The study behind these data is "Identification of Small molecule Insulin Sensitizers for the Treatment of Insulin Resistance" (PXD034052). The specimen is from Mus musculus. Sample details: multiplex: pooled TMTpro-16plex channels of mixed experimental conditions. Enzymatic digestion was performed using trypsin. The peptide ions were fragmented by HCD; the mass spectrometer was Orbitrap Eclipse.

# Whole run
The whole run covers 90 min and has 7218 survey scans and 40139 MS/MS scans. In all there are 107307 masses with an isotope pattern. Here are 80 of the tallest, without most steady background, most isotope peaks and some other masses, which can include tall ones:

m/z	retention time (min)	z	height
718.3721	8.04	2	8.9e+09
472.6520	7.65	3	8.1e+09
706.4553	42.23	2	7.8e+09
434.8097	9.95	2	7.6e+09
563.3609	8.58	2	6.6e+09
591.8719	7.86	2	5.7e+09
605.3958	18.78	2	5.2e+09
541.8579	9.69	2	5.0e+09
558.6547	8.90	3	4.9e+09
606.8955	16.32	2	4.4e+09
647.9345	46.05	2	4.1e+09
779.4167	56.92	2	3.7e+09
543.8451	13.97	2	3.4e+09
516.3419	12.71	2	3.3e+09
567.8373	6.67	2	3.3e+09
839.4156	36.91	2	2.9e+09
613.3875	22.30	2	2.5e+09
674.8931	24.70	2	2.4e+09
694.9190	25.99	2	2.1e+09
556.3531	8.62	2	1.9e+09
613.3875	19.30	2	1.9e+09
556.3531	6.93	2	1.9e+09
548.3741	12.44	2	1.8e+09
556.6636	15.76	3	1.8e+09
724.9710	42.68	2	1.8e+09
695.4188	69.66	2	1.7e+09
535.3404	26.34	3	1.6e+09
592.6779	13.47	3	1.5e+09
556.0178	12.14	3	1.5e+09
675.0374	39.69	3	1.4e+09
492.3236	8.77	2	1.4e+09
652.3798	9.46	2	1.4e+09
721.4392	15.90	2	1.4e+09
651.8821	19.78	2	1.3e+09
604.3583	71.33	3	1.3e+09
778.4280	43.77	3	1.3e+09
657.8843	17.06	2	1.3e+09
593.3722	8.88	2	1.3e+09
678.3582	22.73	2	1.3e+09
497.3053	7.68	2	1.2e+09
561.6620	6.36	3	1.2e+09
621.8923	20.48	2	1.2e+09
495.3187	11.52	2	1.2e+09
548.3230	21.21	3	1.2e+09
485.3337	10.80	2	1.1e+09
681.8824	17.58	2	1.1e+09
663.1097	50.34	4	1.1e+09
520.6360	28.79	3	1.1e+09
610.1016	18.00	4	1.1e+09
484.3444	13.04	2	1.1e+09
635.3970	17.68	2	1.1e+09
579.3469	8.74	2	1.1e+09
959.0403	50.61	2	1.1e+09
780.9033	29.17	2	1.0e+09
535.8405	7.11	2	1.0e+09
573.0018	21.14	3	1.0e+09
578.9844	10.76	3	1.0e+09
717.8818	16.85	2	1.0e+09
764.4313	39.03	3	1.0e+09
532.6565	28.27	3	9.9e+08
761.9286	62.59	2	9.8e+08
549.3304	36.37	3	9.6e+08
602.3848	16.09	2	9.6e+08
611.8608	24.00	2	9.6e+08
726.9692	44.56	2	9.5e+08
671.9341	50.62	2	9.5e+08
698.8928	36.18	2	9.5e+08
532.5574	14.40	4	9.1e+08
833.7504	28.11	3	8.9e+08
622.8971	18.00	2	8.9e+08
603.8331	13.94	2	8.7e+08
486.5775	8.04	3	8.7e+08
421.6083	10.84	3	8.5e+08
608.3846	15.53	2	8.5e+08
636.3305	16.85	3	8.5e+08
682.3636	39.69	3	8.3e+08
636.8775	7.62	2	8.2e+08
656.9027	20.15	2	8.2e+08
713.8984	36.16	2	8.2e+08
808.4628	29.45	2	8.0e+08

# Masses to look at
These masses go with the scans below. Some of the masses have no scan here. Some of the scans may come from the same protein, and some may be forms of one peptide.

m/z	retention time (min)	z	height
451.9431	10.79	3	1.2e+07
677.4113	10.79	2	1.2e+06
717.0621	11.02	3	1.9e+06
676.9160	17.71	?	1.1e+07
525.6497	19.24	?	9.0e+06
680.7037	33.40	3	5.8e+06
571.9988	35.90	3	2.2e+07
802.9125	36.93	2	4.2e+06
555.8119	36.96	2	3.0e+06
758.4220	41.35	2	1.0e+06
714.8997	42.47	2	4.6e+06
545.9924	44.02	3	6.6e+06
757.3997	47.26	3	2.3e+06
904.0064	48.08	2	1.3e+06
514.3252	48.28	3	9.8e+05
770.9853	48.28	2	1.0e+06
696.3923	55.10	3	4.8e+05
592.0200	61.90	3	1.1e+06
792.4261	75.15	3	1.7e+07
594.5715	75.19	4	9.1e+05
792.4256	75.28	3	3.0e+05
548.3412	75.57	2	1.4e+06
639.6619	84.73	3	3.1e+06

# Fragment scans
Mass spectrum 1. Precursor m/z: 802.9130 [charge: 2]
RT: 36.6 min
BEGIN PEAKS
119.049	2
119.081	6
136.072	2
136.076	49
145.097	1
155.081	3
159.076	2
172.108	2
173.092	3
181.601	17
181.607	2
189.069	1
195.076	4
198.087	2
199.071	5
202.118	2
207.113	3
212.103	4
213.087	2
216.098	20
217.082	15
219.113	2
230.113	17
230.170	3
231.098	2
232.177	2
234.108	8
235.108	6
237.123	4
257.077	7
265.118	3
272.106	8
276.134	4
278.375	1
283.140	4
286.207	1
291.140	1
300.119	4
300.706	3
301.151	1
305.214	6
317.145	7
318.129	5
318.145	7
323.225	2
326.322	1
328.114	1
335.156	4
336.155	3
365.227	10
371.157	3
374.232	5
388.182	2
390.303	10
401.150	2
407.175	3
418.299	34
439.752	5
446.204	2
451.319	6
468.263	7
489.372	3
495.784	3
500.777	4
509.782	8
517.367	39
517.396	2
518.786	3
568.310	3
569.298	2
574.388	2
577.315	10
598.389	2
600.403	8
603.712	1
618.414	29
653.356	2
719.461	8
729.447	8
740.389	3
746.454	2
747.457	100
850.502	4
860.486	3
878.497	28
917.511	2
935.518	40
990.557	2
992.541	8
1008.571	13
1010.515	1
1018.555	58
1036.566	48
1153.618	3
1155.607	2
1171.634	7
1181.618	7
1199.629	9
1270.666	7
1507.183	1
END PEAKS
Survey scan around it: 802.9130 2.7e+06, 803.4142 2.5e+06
Candidate: [TMTpro]-LVTEMGTYATQS
ID confidence: almost certain
From: Coatomer subunit beta (Copb1, Q9JIF7)
Interpreted peaks:
immonium Y	136.076
int(AT-CO)	145.097
int(AT-H2O)	155.081
int(GT)	159.076
int(AT)	173.092
int(MG)	189.069
int(TQ-CO)	202.118
int(YA-CO)	207.113
int(TQ-H2O)	212.103
int(TE-H2O)	213.087
y2-H2O	216.098
y2-NH3	217.082
int(TQ)	230.113
int(TE)	231.098
y2	234.108
int(YA)	235.108
int(TY-CO)	237.123
int(TY)	265.118
int(ATQ-H2O)	283.140
int(ATQ)	301.151
intact tag	305.214
y3-H2O	317.145
y3-NH3	318.129
int(TYA-H2O)	318.145
y3	335.156
int(TYA)	336.155
y4-H2O	388.182
a1	390.303
b1	418.299
a2	489.372
b2	517.367
b3-H2O	600.403
b3	618.414
a4	719.461
b4-H2O	729.447
b4	747.457
a5	850.502
b5-H2O	860.486
b5	878.497
b6-H2O	917.511
b6	935.518
a7	1008.571
b7-H2O	1018.555
b7	1036.566
a8	1171.634
b8-H2O	1181.618
b8	1199.629
b9	1270.666

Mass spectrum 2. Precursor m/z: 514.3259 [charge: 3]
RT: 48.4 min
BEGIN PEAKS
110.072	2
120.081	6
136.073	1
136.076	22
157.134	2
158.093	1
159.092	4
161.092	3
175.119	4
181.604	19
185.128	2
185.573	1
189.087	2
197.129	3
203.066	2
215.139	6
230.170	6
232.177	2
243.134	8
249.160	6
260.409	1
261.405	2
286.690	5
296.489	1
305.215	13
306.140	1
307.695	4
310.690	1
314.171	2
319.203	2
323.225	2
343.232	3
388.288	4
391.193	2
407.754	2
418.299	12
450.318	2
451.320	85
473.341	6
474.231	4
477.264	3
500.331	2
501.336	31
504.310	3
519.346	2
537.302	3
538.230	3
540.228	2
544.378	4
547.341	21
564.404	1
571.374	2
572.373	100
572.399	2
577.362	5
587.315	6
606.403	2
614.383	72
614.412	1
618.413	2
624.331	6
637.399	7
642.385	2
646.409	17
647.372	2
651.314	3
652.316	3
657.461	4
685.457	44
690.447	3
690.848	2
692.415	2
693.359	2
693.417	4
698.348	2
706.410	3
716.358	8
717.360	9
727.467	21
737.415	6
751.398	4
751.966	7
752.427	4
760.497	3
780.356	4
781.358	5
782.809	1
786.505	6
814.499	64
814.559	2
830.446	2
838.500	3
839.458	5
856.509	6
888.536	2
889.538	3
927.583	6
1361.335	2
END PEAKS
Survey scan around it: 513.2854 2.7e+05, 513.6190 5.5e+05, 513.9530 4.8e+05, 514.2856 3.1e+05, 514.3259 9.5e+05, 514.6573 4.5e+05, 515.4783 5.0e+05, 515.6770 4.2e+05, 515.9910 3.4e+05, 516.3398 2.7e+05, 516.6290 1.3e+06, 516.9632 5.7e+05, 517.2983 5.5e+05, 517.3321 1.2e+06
Candidate: [TMTpro]-PVALELYK[TMTpro]
ID confidence: almost certain
From: HBS1-like protein (Hbs1l, Q69ZS7)
Interpreted peaks:
immonium Y	136.076
int(AL-CO)	157.134
int(AL)	185.128
int(LE-CO)	215.139
int(LE)	243.134
intact tag	305.215
y2 2+	307.695
int(ALE)	314.171
y1	451.320
a2	473.341
b2	501.336
a3	544.378
b3	572.373
y2	614.383
a4	657.461
b4	685.457
y3	727.467
a5	786.505
b5	814.499
y4-H2O	838.500
y4	856.509
b6	927.583

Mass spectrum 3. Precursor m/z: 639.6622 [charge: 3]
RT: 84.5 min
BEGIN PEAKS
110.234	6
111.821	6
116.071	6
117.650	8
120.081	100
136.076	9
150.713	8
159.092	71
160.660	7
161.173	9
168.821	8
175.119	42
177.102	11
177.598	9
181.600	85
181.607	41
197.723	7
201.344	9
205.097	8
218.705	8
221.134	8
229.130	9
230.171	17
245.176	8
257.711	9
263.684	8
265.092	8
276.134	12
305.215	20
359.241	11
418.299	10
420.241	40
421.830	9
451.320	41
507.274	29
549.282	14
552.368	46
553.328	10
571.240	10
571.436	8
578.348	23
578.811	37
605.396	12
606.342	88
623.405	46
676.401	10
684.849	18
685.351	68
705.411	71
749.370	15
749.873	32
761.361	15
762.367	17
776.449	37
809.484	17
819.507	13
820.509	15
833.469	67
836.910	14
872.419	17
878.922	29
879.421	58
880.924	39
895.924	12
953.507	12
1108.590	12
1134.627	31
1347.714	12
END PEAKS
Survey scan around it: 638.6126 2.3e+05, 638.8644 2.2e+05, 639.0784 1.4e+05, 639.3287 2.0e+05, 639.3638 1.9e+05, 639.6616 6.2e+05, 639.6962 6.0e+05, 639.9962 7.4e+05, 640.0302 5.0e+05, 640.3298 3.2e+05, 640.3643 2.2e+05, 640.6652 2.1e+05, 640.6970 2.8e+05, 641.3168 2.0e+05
Candidate: [TMTpro]-DEPDWESLIFLAR, carrying a sodium ion in place of a proton (+21.982 Da) at an undetermined site
ID confidence: highly likely
From: GMP synthase [glutamine-hydrolyzing] (Gmps, Q3THK7)
Interpreted peaks:
immonium F	120.081
immonium W	159.092
y1	175.119
y2-NH3	229.130
intact tag	305.215
y3	359.241
b1	420.241
b2	549.282
y9 2+	578.811
y11 2+	684.849
y12 2+	749.370
b4	761.361
y7	819.507
y8-NH3	953.507

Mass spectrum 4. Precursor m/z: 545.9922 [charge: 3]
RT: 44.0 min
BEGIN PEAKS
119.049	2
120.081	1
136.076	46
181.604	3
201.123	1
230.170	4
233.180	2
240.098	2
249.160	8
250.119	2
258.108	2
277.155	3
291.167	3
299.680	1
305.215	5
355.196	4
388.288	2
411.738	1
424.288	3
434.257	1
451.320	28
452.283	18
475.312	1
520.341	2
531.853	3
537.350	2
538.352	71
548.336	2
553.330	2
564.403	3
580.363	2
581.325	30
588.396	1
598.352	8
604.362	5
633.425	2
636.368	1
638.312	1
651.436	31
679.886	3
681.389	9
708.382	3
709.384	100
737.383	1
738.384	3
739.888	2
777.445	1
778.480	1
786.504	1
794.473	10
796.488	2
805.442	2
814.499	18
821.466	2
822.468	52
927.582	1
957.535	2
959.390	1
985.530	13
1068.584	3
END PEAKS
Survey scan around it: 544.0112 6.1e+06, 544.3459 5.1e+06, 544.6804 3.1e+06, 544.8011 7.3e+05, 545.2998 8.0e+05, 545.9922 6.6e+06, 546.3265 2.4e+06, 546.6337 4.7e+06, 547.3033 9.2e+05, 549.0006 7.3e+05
Candidate: [TMTpro]-FEQIYLSK[TMTpro]
ID confidence: almost certain
From: DNA-directed RNA polymerase II subunit RPB2 (Polr2b, Q8CFI7)
Interpreted peaks:
immonium F	120.081
immonium Y	136.076
int(LS)	201.123
int(EQ-H2O)	240.098
int(IY-CO)	249.160
int(EQ)	258.108
int(IY)	277.155
intact tag	305.215
a1	424.288
y1	451.320
b1	452.283
y2-H2O	520.341
y2	538.352
a2	553.330
b2	581.325
y3-H2O	633.425
y3	651.436
a3	681.389
b3	709.384
a4	794.473
y4-H2O	796.488
b4-NH3	805.442
y4	814.499
b4	822.468
y5	927.582
a5	957.535
b5	985.530

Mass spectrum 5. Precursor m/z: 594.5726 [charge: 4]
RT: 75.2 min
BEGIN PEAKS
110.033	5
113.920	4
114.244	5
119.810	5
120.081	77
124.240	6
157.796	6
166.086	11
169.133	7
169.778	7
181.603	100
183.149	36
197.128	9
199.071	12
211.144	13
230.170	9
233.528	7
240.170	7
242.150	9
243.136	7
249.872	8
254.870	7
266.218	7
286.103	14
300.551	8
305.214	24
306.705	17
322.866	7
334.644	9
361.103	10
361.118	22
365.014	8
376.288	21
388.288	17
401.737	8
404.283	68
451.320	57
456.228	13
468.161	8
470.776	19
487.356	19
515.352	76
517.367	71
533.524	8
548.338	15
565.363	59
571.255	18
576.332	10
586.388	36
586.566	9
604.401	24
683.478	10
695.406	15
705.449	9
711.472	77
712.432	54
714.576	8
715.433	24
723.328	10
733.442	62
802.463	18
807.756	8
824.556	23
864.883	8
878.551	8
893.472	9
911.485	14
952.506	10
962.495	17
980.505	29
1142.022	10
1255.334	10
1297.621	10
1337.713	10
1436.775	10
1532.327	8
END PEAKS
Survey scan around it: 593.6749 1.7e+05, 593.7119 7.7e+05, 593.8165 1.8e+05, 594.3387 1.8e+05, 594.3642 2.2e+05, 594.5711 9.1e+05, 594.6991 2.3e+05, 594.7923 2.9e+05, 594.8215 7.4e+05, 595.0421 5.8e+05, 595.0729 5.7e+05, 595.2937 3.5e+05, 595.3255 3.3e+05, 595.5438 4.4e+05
Candidate: [TMTpro]-VLSEC[Carbamidomethyl]SPLMNDIFNK[TMTpro]
ID confidence: almost certain
From: Coatomer subunit beta (Copb1, Q9JIF7)
Interpreted peaks:
immonium F	120.081
int(PL-CO)	183.149
int(PL)	211.144
intact tag	305.214
int(MND)	361.118
a1	376.288
b1	404.283
y1	451.320
int(PLMN)	456.228
y5 2+	470.776
b2	517.367
y2-NH3	548.338
y2	565.363
int(PLMND)	571.255
b3-H2O	586.388
b3	604.401
y3-NH3	695.406
a4	705.449
y3	712.432
b4-H2O	715.433
b4	733.442
b5	893.472
a6	952.506
b6-H2O	962.495
b6	980.505

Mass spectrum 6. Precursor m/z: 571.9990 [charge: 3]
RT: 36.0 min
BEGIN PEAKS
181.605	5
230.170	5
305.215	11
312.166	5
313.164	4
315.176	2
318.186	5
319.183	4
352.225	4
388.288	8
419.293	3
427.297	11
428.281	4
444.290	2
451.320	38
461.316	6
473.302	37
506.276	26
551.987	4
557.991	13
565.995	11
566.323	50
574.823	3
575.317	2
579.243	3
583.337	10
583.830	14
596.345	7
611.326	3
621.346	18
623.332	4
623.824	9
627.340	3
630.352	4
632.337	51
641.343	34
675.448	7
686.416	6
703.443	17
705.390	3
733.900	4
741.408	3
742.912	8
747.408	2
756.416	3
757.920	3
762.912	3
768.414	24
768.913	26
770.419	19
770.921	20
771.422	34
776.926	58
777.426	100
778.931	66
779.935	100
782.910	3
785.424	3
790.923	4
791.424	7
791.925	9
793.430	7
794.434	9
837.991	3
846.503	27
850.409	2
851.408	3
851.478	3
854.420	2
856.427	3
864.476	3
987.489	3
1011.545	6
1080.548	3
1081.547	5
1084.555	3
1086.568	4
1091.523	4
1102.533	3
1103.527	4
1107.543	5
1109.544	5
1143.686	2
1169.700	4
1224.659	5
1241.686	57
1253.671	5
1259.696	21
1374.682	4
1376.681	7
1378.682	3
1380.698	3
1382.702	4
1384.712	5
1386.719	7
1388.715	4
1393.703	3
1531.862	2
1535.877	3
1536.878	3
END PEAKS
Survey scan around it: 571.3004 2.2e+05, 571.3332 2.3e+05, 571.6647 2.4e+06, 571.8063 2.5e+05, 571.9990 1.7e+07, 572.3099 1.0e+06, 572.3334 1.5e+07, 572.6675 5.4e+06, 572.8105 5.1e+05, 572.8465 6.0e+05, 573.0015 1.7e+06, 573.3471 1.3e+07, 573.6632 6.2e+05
Candidate: [TMTpro]-RIEAM[Oxidation]DLNK[TMTpro]
ID confidence: more likely than not
From: Olfactory receptor 6Z7 (Or6z7, Q60889), if the peptide is right
Interpreted peaks:
intact tag	305.215
b3 2+	352.225
y1	451.320
b1	461.316
y6 2+	506.276
parent-H2O 3+	565.995
parent-NH3 3+	566.323
b7 2+	575.317
b8-H2O 2+	623.332
b8-NH3 2+	623.824
y8 2+	627.340
b8 2+	632.337
a3	675.448
b3-NH3	686.416
b3	703.443
y6	1011.545
y8	1253.671

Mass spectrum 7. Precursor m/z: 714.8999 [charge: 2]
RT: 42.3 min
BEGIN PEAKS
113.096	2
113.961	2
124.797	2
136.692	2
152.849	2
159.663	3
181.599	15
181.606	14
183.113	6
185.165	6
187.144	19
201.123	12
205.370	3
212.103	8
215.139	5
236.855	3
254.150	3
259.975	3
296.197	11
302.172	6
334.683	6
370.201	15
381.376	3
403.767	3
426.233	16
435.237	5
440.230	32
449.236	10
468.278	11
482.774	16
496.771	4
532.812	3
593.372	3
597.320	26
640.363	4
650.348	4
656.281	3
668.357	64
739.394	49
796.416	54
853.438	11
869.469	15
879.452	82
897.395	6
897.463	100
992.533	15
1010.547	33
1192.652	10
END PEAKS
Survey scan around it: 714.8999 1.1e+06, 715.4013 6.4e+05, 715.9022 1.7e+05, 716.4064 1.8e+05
Candidate: [TMTpro]-YEAAGTLVTLS
ID confidence: almost certain
From: Coatomer subunit beta (Copb1, Q9JIF7)
Interpreted peaks:
int(TL-CO)	187.144
y2-H2O	201.123
int(TL)	215.139
y3-H2O	302.172
b1	468.278
b2	597.320
a3	640.363
b3-H2O	650.348
b3	668.357
b4	739.394
b5	796.416
a6	869.469
b6-H2O	879.452
b6	897.463
b7-H2O	992.533
b7	1010.547
b9-H2O	1192.652

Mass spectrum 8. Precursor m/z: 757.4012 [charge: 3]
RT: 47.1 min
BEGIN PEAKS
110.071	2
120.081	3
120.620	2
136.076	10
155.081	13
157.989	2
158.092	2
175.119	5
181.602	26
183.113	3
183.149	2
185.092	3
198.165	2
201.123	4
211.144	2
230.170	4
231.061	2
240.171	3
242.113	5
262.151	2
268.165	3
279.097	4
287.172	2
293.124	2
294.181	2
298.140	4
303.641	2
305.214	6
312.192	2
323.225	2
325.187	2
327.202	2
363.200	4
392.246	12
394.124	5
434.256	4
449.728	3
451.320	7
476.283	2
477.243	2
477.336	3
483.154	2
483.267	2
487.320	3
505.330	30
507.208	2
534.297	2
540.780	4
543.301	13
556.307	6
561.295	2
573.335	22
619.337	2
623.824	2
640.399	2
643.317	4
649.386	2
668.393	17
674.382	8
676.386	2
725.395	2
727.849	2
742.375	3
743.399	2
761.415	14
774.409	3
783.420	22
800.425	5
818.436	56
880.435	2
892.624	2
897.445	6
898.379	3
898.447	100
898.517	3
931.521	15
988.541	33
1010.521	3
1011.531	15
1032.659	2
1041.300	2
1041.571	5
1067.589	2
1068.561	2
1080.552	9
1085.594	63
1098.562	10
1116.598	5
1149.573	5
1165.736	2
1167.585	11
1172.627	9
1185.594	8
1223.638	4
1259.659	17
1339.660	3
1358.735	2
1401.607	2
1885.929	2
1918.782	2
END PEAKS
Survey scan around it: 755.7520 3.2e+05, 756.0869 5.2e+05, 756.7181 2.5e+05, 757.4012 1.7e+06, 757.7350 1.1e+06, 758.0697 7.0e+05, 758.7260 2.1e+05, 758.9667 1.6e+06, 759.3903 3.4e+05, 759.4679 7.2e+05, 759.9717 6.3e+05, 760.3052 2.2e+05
Candidate: [TMTpro]-SIYDDISSPGLGSTPLTSR
ID confidence: almost certain
From: Nucleoporin NUP35 (Nup35, Q8R4R6)
Interpreted peaks:
immonium Y	136.076
int(PG)	155.081
y1-NH3	158.092
y1	175.119
int(IS-H2O)	183.113
int(PL-CO)	183.149
int(SP)	185.092
int(IS)	201.123
int(PL)	211.144
int(DD)	231.061
int(SPG)	242.113
y2	262.151
int(PGL)	268.165
int(YD)	279.097
y5 2+	287.172
int(TPL-H2O)	294.181
intact tag	305.214
int(TPL)	312.192
int(PGLG)	325.187
y3	363.200
b1	392.246
int(YDD)	394.124
y4	476.283
a2	477.336
b2-H2O	487.320
b2	505.330
int(IYDD)	507.208
y11-H2O 2+	534.297
y11 2+	543.301
y5-NH3	556.307
y5	573.335
a3	640.399
b3	668.393
y6	674.382
y7-H2O	743.399
y7	761.415
b4	783.420
y8-H2O	800.425
y8	818.436
b5-H2O	880.435
b5	898.447
y9	931.521
y10	988.541
b6	1011.531
y11-H2O	1067.589
y11-NH3	1068.561
b7-H2O	1080.552
y11	1085.594
b7	1098.562
b8-H2O	1167.585
y12	1172.627
b8	1185.594
y13	1259.659
b10	1339.660

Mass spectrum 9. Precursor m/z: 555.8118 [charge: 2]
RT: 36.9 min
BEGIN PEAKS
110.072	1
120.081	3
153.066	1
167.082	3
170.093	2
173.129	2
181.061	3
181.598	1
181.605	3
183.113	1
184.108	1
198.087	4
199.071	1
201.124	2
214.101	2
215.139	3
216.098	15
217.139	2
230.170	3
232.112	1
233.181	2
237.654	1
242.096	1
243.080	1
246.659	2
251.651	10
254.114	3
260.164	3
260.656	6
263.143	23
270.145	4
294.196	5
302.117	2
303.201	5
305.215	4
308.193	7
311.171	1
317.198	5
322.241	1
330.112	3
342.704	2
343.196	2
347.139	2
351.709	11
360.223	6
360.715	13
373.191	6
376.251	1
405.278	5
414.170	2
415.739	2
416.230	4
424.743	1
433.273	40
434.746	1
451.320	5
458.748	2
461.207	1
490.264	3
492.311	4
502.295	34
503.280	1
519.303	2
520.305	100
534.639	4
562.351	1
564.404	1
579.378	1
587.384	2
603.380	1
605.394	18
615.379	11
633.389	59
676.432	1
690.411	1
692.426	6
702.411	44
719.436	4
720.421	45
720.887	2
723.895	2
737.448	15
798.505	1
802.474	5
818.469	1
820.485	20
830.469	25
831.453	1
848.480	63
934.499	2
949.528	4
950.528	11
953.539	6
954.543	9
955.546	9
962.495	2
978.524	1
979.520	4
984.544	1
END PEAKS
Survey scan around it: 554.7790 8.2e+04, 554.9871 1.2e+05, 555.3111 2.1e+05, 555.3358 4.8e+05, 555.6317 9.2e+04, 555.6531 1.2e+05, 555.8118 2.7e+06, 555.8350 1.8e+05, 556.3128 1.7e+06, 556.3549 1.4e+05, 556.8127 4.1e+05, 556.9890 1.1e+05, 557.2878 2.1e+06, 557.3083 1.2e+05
Candidate: [TMTpro]-QSLSQML
ID confidence: almost certain
From: Coatomer subunit beta (Copb1, Q9JIF7)
Interpreted peaks:
int(SL-CO)	173.129
int(SL-H2O)	183.113
int(SQ-H2O)	198.087
int(SL)	201.124
int(SQ)	216.098
y2	263.143
intact tag	305.215
int(SQM)	347.139
y3-H2O	373.191
a1	405.278
b1	433.273
y4-NH3	461.207
a2	492.311
b2-H2O	502.295
b2-NH3	503.280
b2	520.305
a3	605.394
b3-H2O	615.379
b3	633.389
a4	692.426
b4-H2O	702.411
b4	720.421
a5	820.485
b5-H2O	830.469
b5-NH3	831.453
b5	848.480
b6-NH3	962.495
b6	979.520

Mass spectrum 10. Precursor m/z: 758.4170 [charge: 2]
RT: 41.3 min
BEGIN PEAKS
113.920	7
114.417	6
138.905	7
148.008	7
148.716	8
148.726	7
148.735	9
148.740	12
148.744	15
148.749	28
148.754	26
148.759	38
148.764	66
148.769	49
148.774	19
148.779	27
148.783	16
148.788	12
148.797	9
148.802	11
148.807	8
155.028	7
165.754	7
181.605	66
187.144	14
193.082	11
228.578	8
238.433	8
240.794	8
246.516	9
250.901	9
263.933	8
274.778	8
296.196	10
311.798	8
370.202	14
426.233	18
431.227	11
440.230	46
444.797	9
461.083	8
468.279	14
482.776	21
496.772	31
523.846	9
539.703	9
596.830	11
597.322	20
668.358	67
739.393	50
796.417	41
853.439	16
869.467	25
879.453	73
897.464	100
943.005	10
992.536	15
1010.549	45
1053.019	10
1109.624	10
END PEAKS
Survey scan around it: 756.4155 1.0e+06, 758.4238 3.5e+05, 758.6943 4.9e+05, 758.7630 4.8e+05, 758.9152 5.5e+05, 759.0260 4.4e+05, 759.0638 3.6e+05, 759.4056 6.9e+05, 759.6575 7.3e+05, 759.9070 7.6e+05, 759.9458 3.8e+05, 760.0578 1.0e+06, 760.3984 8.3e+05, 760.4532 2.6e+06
Compared with scan 7, this peptide measures about 87.03 Da heavier. The peaks in common include that scan's b1, b2, b3, b4, b5, b6 and b7.
Candidate: [TMTpro]-YEAAGTLVTLSS
ID confidence: almost certain
From: Coatomer subunit beta (Copb1, Q9JIF7)
Interpreted peaks:
y2	193.082
b1	468.279
b2	597.322
b3	668.358
b4	739.393
b5	796.417
a6	869.467
b6-H2O	879.453
b6	897.464
b7-H2O	992.536
b7	1010.549
b8	1109.624

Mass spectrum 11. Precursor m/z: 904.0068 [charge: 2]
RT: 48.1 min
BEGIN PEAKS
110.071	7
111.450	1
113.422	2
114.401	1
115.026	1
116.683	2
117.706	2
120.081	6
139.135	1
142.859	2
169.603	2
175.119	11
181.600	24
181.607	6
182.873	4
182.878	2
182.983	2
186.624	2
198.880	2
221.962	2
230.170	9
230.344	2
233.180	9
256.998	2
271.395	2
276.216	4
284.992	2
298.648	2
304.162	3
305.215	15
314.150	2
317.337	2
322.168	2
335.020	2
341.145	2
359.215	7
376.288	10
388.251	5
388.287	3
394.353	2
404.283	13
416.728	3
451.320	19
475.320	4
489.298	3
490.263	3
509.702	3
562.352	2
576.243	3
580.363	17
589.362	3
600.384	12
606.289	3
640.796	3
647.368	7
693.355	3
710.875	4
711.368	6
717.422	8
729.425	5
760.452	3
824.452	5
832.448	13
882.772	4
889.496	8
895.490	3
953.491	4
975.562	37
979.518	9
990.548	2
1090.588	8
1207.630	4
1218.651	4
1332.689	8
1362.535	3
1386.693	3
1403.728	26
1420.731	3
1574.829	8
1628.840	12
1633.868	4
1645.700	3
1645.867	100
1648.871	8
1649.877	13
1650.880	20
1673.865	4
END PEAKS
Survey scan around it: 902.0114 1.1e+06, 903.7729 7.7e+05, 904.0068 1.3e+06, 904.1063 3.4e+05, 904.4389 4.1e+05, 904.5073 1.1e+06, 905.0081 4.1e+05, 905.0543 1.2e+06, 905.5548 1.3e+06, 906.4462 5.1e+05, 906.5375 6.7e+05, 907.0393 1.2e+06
Candidate: [TMTpro]-VANQDFVENVLVR
ID confidence: almost certain
From: Target of Myb1 membrane trafficking protein (Tom1, O88746)
Interpreted peaks:
immonium F	120.081
y1	175.119
intact tag	305.215
a1	376.288
b1	404.283
b2	475.320
b3	589.362
y5	600.384
y12-H2O 2+	693.355
b4	717.422
y6	729.425
b5	832.448
parent-NH3 2+	895.490
y8	975.562
b6	979.518
y9	1090.588
b8	1207.630
y10	1218.651
y11	1332.689
y12-NH3	1386.693
y12	1403.728
b10	1420.731

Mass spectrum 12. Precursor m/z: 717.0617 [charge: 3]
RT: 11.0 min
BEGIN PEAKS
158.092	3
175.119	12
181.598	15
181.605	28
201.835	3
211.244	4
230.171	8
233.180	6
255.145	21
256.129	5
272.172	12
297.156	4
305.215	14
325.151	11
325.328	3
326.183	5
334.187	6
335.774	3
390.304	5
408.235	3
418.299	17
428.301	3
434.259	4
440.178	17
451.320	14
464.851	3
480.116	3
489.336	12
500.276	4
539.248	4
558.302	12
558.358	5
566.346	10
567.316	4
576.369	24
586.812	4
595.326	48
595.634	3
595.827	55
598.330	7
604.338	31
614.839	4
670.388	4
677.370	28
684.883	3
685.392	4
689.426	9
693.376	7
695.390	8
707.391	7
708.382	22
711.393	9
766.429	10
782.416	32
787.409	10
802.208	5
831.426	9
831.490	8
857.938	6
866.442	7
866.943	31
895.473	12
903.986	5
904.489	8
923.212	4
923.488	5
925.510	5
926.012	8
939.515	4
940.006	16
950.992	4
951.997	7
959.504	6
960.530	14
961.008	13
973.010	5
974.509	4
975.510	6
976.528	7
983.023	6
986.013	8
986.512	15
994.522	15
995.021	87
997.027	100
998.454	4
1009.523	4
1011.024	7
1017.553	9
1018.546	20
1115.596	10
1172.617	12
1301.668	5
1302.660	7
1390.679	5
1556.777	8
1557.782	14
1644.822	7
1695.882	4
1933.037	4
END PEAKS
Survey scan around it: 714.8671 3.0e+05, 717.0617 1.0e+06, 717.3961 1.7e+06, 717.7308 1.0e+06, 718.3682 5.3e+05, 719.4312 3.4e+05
Candidate: [TMTpro]-LASPSAEGPPRPSPGTAPR
ID confidence: almost certain
From: Target of Myb1 membrane trafficking protein (Tom1, O88746)
Interpreted peaks:
y1-NH3	158.092
y1	175.119
y2-NH3	255.145
int(ASP)	256.129
y2	272.172
intact tag	305.215
y3-NH3	326.183
a1	390.304
int(GPPR)	408.235
b1	418.299
b2	489.336
int(PSAEGP)	539.248
y11-NH3 2+	558.302
b3-H2O	558.358
b3	576.369
y12-NH3 2+	586.812
y12 2+	595.326
y12 2+ isotope	595.827
y6	598.330
y8	782.416
y16 2+	787.409
b6	831.490
y18-NH3 2+	857.938
y18 2+	866.442
b16-NH3 2+	895.473
b16 2+	903.986
b16 2+ isotope	904.489
b7	960.530
b8	1017.553
y10-NH3	1018.546
y11-NH3	1115.596
y12-NH3	1172.617
y13-NH3	1301.668
y16-NH3	1556.777
y16-NH3 isotope	1557.782

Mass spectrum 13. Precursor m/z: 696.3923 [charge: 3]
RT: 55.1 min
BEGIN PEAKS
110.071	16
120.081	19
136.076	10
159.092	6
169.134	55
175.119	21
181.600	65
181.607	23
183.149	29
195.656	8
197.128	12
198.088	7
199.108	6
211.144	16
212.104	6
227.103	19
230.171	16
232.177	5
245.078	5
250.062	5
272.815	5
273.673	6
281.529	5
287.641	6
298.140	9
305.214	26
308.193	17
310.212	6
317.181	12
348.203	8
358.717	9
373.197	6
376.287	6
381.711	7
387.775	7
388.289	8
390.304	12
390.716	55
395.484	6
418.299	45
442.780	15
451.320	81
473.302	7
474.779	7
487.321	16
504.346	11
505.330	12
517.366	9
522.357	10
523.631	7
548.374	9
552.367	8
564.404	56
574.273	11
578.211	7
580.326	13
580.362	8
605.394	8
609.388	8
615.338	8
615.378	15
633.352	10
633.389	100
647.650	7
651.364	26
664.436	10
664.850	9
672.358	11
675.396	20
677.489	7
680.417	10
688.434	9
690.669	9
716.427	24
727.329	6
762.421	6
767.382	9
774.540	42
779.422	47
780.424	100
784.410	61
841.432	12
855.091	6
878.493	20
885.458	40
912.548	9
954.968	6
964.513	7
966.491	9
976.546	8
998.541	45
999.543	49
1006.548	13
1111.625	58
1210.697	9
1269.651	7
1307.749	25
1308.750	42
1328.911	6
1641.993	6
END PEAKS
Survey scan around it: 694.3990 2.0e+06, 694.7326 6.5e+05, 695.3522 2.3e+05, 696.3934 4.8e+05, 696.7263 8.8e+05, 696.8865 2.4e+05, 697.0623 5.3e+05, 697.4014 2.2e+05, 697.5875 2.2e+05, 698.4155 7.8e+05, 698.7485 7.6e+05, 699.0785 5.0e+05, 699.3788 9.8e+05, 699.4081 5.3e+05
Candidate: [TMTpro]-ISQM[Oxidation]PVILTPLHFDR
ID confidence: almost certain
From: GMP synthase [glutamine-hydrolyzing] (Gmps, Q3THK7)
Interpreted peaks:
immonium H	110.071
immonium F	120.081
y1	175.119
y4 2+	287.641
intact tag	305.214
int(PVI)	310.212
int(PLH)	348.203
a1	390.304
b1	418.299
b2-H2O	487.321
b2	505.330
y4	574.273
a3	605.394
b3-H2O	615.378
b3	633.389
b4-CH4SO	716.427
b4-H2O	762.421
y6-NH3	767.382
b4	780.424
y6	784.410
y7	885.458
b6-CH4SO	912.548
b6	976.546
y8	998.541
y8 isotope	999.543
y9	1111.625
y10	1210.697
y11	1307.749

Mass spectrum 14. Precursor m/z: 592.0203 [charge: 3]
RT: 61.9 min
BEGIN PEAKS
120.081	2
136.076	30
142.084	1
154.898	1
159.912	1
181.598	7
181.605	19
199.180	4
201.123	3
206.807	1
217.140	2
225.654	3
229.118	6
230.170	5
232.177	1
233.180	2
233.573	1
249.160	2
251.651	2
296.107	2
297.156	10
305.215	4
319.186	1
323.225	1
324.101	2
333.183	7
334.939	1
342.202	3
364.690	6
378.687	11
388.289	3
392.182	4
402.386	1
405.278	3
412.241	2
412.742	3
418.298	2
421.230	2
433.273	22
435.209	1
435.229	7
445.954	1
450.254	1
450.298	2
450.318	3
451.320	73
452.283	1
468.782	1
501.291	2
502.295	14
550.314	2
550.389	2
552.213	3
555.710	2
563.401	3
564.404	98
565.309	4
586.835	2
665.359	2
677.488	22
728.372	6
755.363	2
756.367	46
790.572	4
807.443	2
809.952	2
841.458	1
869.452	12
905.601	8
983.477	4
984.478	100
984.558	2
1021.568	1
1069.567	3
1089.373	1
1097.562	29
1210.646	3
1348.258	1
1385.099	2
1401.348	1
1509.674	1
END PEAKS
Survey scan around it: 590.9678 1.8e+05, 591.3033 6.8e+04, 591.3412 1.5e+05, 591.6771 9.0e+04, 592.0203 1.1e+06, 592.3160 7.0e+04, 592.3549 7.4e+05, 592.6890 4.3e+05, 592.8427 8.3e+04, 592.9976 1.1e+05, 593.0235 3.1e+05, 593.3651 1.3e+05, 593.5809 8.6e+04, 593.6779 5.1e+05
Candidate: [TMTpro]-QC[Carbamidomethyl]YIDLIIK[TMTpro]
ID confidence: almost certain
From: Coatomer subunit beta (Copb1, Q9JIF7)
Interpreted peaks:
immonium Y	136.076
int(ID-CO)	201.123
int(ID)	229.118
int(C[Carbamidomethyl]Y-CO)	296.107
intact tag	305.215
int(C[Carbamidomethyl]Y)	324.101
int(IDL)	342.202
int(YID)	392.182
a1	405.278
b1	433.273
y1	451.320
int(C[Carbamidomethyl]YID)	552.213
y2	564.404
a2	565.309
y3	677.488
a3	728.372
b3	756.367
y4	790.572
a4	841.458
b4	869.452
y5	905.601
b5	984.478
a6	1069.567
b6	1097.562
b7	1210.646

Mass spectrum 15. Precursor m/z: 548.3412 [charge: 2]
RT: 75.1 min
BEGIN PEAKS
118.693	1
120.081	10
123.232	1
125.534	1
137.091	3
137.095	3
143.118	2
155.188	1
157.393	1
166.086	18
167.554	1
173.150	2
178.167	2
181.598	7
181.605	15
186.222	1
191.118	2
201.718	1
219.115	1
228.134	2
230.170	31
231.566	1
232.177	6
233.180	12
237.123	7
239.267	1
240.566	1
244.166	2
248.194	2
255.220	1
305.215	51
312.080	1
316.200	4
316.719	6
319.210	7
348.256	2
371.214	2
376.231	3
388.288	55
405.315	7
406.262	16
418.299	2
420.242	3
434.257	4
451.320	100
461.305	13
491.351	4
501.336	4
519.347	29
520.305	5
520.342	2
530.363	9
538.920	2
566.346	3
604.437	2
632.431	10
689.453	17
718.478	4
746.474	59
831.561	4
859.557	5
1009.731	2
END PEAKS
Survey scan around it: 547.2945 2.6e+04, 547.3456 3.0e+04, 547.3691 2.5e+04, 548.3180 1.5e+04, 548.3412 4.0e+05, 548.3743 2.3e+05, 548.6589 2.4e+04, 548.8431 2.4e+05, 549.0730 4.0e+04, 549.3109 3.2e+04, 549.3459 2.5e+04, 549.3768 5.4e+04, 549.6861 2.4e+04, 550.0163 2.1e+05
Candidate: [TMTpro]-TILGGIAF
ID confidence: about even
Alternatives: [TMTpro]-TLLGGLAF (about even)
From: E3 ubiquitin-protein ligase MARCHF5 (Marchf5, Q3KNM2) (or a close relative)
Interpreted peaks for the leading candidate:
immonium F	120.081
y1	166.086
y2-H2O	219.115
int(LGG)	228.134
y2	237.123
intact tag	305.215
b1	406.262
a2	491.351
b2-H2O	501.336
b2	519.347
a3	604.437
b3	632.431
b4	689.453
a5	718.478
b5	746.474
a6	831.561
b6	859.557

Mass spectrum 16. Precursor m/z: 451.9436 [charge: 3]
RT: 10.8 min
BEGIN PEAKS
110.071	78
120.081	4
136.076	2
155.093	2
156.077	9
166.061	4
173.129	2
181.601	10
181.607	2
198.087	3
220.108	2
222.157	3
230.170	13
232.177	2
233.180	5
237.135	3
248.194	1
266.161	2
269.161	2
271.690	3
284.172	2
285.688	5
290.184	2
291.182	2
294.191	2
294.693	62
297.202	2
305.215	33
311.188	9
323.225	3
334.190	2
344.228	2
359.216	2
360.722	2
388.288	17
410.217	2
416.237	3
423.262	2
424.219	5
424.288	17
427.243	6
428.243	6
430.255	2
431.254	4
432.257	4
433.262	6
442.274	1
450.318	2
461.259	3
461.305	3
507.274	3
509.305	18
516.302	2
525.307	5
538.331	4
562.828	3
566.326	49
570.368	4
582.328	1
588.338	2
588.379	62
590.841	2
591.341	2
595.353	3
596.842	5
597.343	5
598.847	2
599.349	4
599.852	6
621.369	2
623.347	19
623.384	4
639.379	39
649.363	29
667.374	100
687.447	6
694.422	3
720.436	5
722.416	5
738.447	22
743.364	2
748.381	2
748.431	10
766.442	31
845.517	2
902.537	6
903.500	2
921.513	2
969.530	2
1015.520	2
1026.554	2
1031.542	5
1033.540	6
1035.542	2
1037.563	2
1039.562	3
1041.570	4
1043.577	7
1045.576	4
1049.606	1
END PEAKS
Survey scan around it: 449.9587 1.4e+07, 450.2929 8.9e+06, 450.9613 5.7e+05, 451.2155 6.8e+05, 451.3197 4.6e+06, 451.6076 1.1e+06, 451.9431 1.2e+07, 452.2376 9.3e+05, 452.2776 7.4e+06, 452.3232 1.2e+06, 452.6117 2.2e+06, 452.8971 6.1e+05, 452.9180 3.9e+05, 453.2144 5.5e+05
Candidate: [TMTpro]-FGGTVHK[TMTpro]
ID confidence: almost certain
From: GMP synthase [glutamine-hydrolyzing] (Gmps, Q3THK7)
Interpreted peaks:
immonium H	110.071
immonium F	120.081
int(VH)	237.135
y2 2+	294.693
intact tag	305.215
y3 2+	344.228
y5 2+	423.262
a1	424.288
b2	509.305
a3	538.331
b3	566.326
y2-H2O	570.368
y2	588.379
a4	639.379
b4-H2O	649.363
b4	667.374
y3	687.447
a5	738.447
b5-H2O	748.431
b5	766.442
y5	845.517
y6	902.537
b6	903.500

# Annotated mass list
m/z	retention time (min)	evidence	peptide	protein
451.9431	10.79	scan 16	[TMTpro]-FGGTVHK[TMTpro]	Gmps
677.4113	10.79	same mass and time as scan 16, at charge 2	[TMTpro]-FGGTVHK[TMTpro]	Gmps
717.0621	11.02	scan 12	[TMTpro]-LASPSAEGPPRPSPGTAPR	Tom1
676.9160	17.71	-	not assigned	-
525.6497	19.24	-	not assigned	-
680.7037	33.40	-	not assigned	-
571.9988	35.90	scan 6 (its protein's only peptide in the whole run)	[TMTpro]-RIEAM[Oxidation]DLNK[TMTpro] (uncertain)	Or6z7, if the peptide is right (rests on one peptide)
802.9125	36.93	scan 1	[TMTpro]-LVTEMGTYATQS	Copb1
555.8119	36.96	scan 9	[TMTpro]-QSLSQML	Copb1
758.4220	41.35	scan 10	[TMTpro]-YEAAGTLVTLSS	Copb1
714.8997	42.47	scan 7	[TMTpro]-YEAAGTLVTLS	Copb1
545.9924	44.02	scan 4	[TMTpro]-FEQIYLSK[TMTpro]	Polr2b
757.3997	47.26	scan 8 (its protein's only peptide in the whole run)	[TMTpro]-SIYDDISSPGLGSTPLTSR	Nup35 (rests on one peptide)
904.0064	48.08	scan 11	[TMTpro]-VANQDFVENVLVR	Tom1
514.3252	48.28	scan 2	[TMTpro]-PVALELYK[TMTpro]	Hbs1l
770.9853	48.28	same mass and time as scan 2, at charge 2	[TMTpro]-PVALELYK[TMTpro]	Hbs1l
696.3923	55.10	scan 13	[TMTpro]-ISQM[Oxidation]PVILTPLHFDR	Gmps
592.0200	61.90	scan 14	[TMTpro]-QC[Carbamidomethyl]YIDLIIK[TMTpro]	Copb1
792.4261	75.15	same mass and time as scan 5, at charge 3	[TMTpro]-VLSEC[Carbamidomethyl]SPLMNDIFNK[TMTpro]	Copb1
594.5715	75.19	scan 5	[TMTpro]-VLSEC[Carbamidomethyl]SPLMNDIFNK[TMTpro]	Copb1
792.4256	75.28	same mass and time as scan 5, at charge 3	[TMTpro]-VLSEC[Carbamidomethyl]SPLMNDIFNK[TMTpro]	Copb1
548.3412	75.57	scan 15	[TMTpro]-TILGGIAF (I or L uncertain)	Marchf5 (or a close relative)
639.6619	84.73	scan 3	[TMTpro]-DEPDWESLIFLAR with a sodium ion in place of a proton (+21.982 Da); the site is not settled	Gmps

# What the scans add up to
- Scans 1, 5, 7, 9, 10 and 14: 6 peptides of Coatomer subunit beta (Copb1, Q9JIF7). These scans cover residues 262-273, 283-291, 514-525, 619-633 and 637-643 of its 953 residues.
- Scans 3, 13 and 16: 3 peptides of GMP synthase [glutamine-hydrolyzing] (Gmps, Q3THK7). These scans cover residues 114-120, 536-548 and 608-622 of its 693 residues.
- Scans 11 and 12: 2 peptides of Target of Myb1 membrane trafficking protein (Tom1, O88746). These scans cover residues 89-101 and 460-478 of its 492 residues.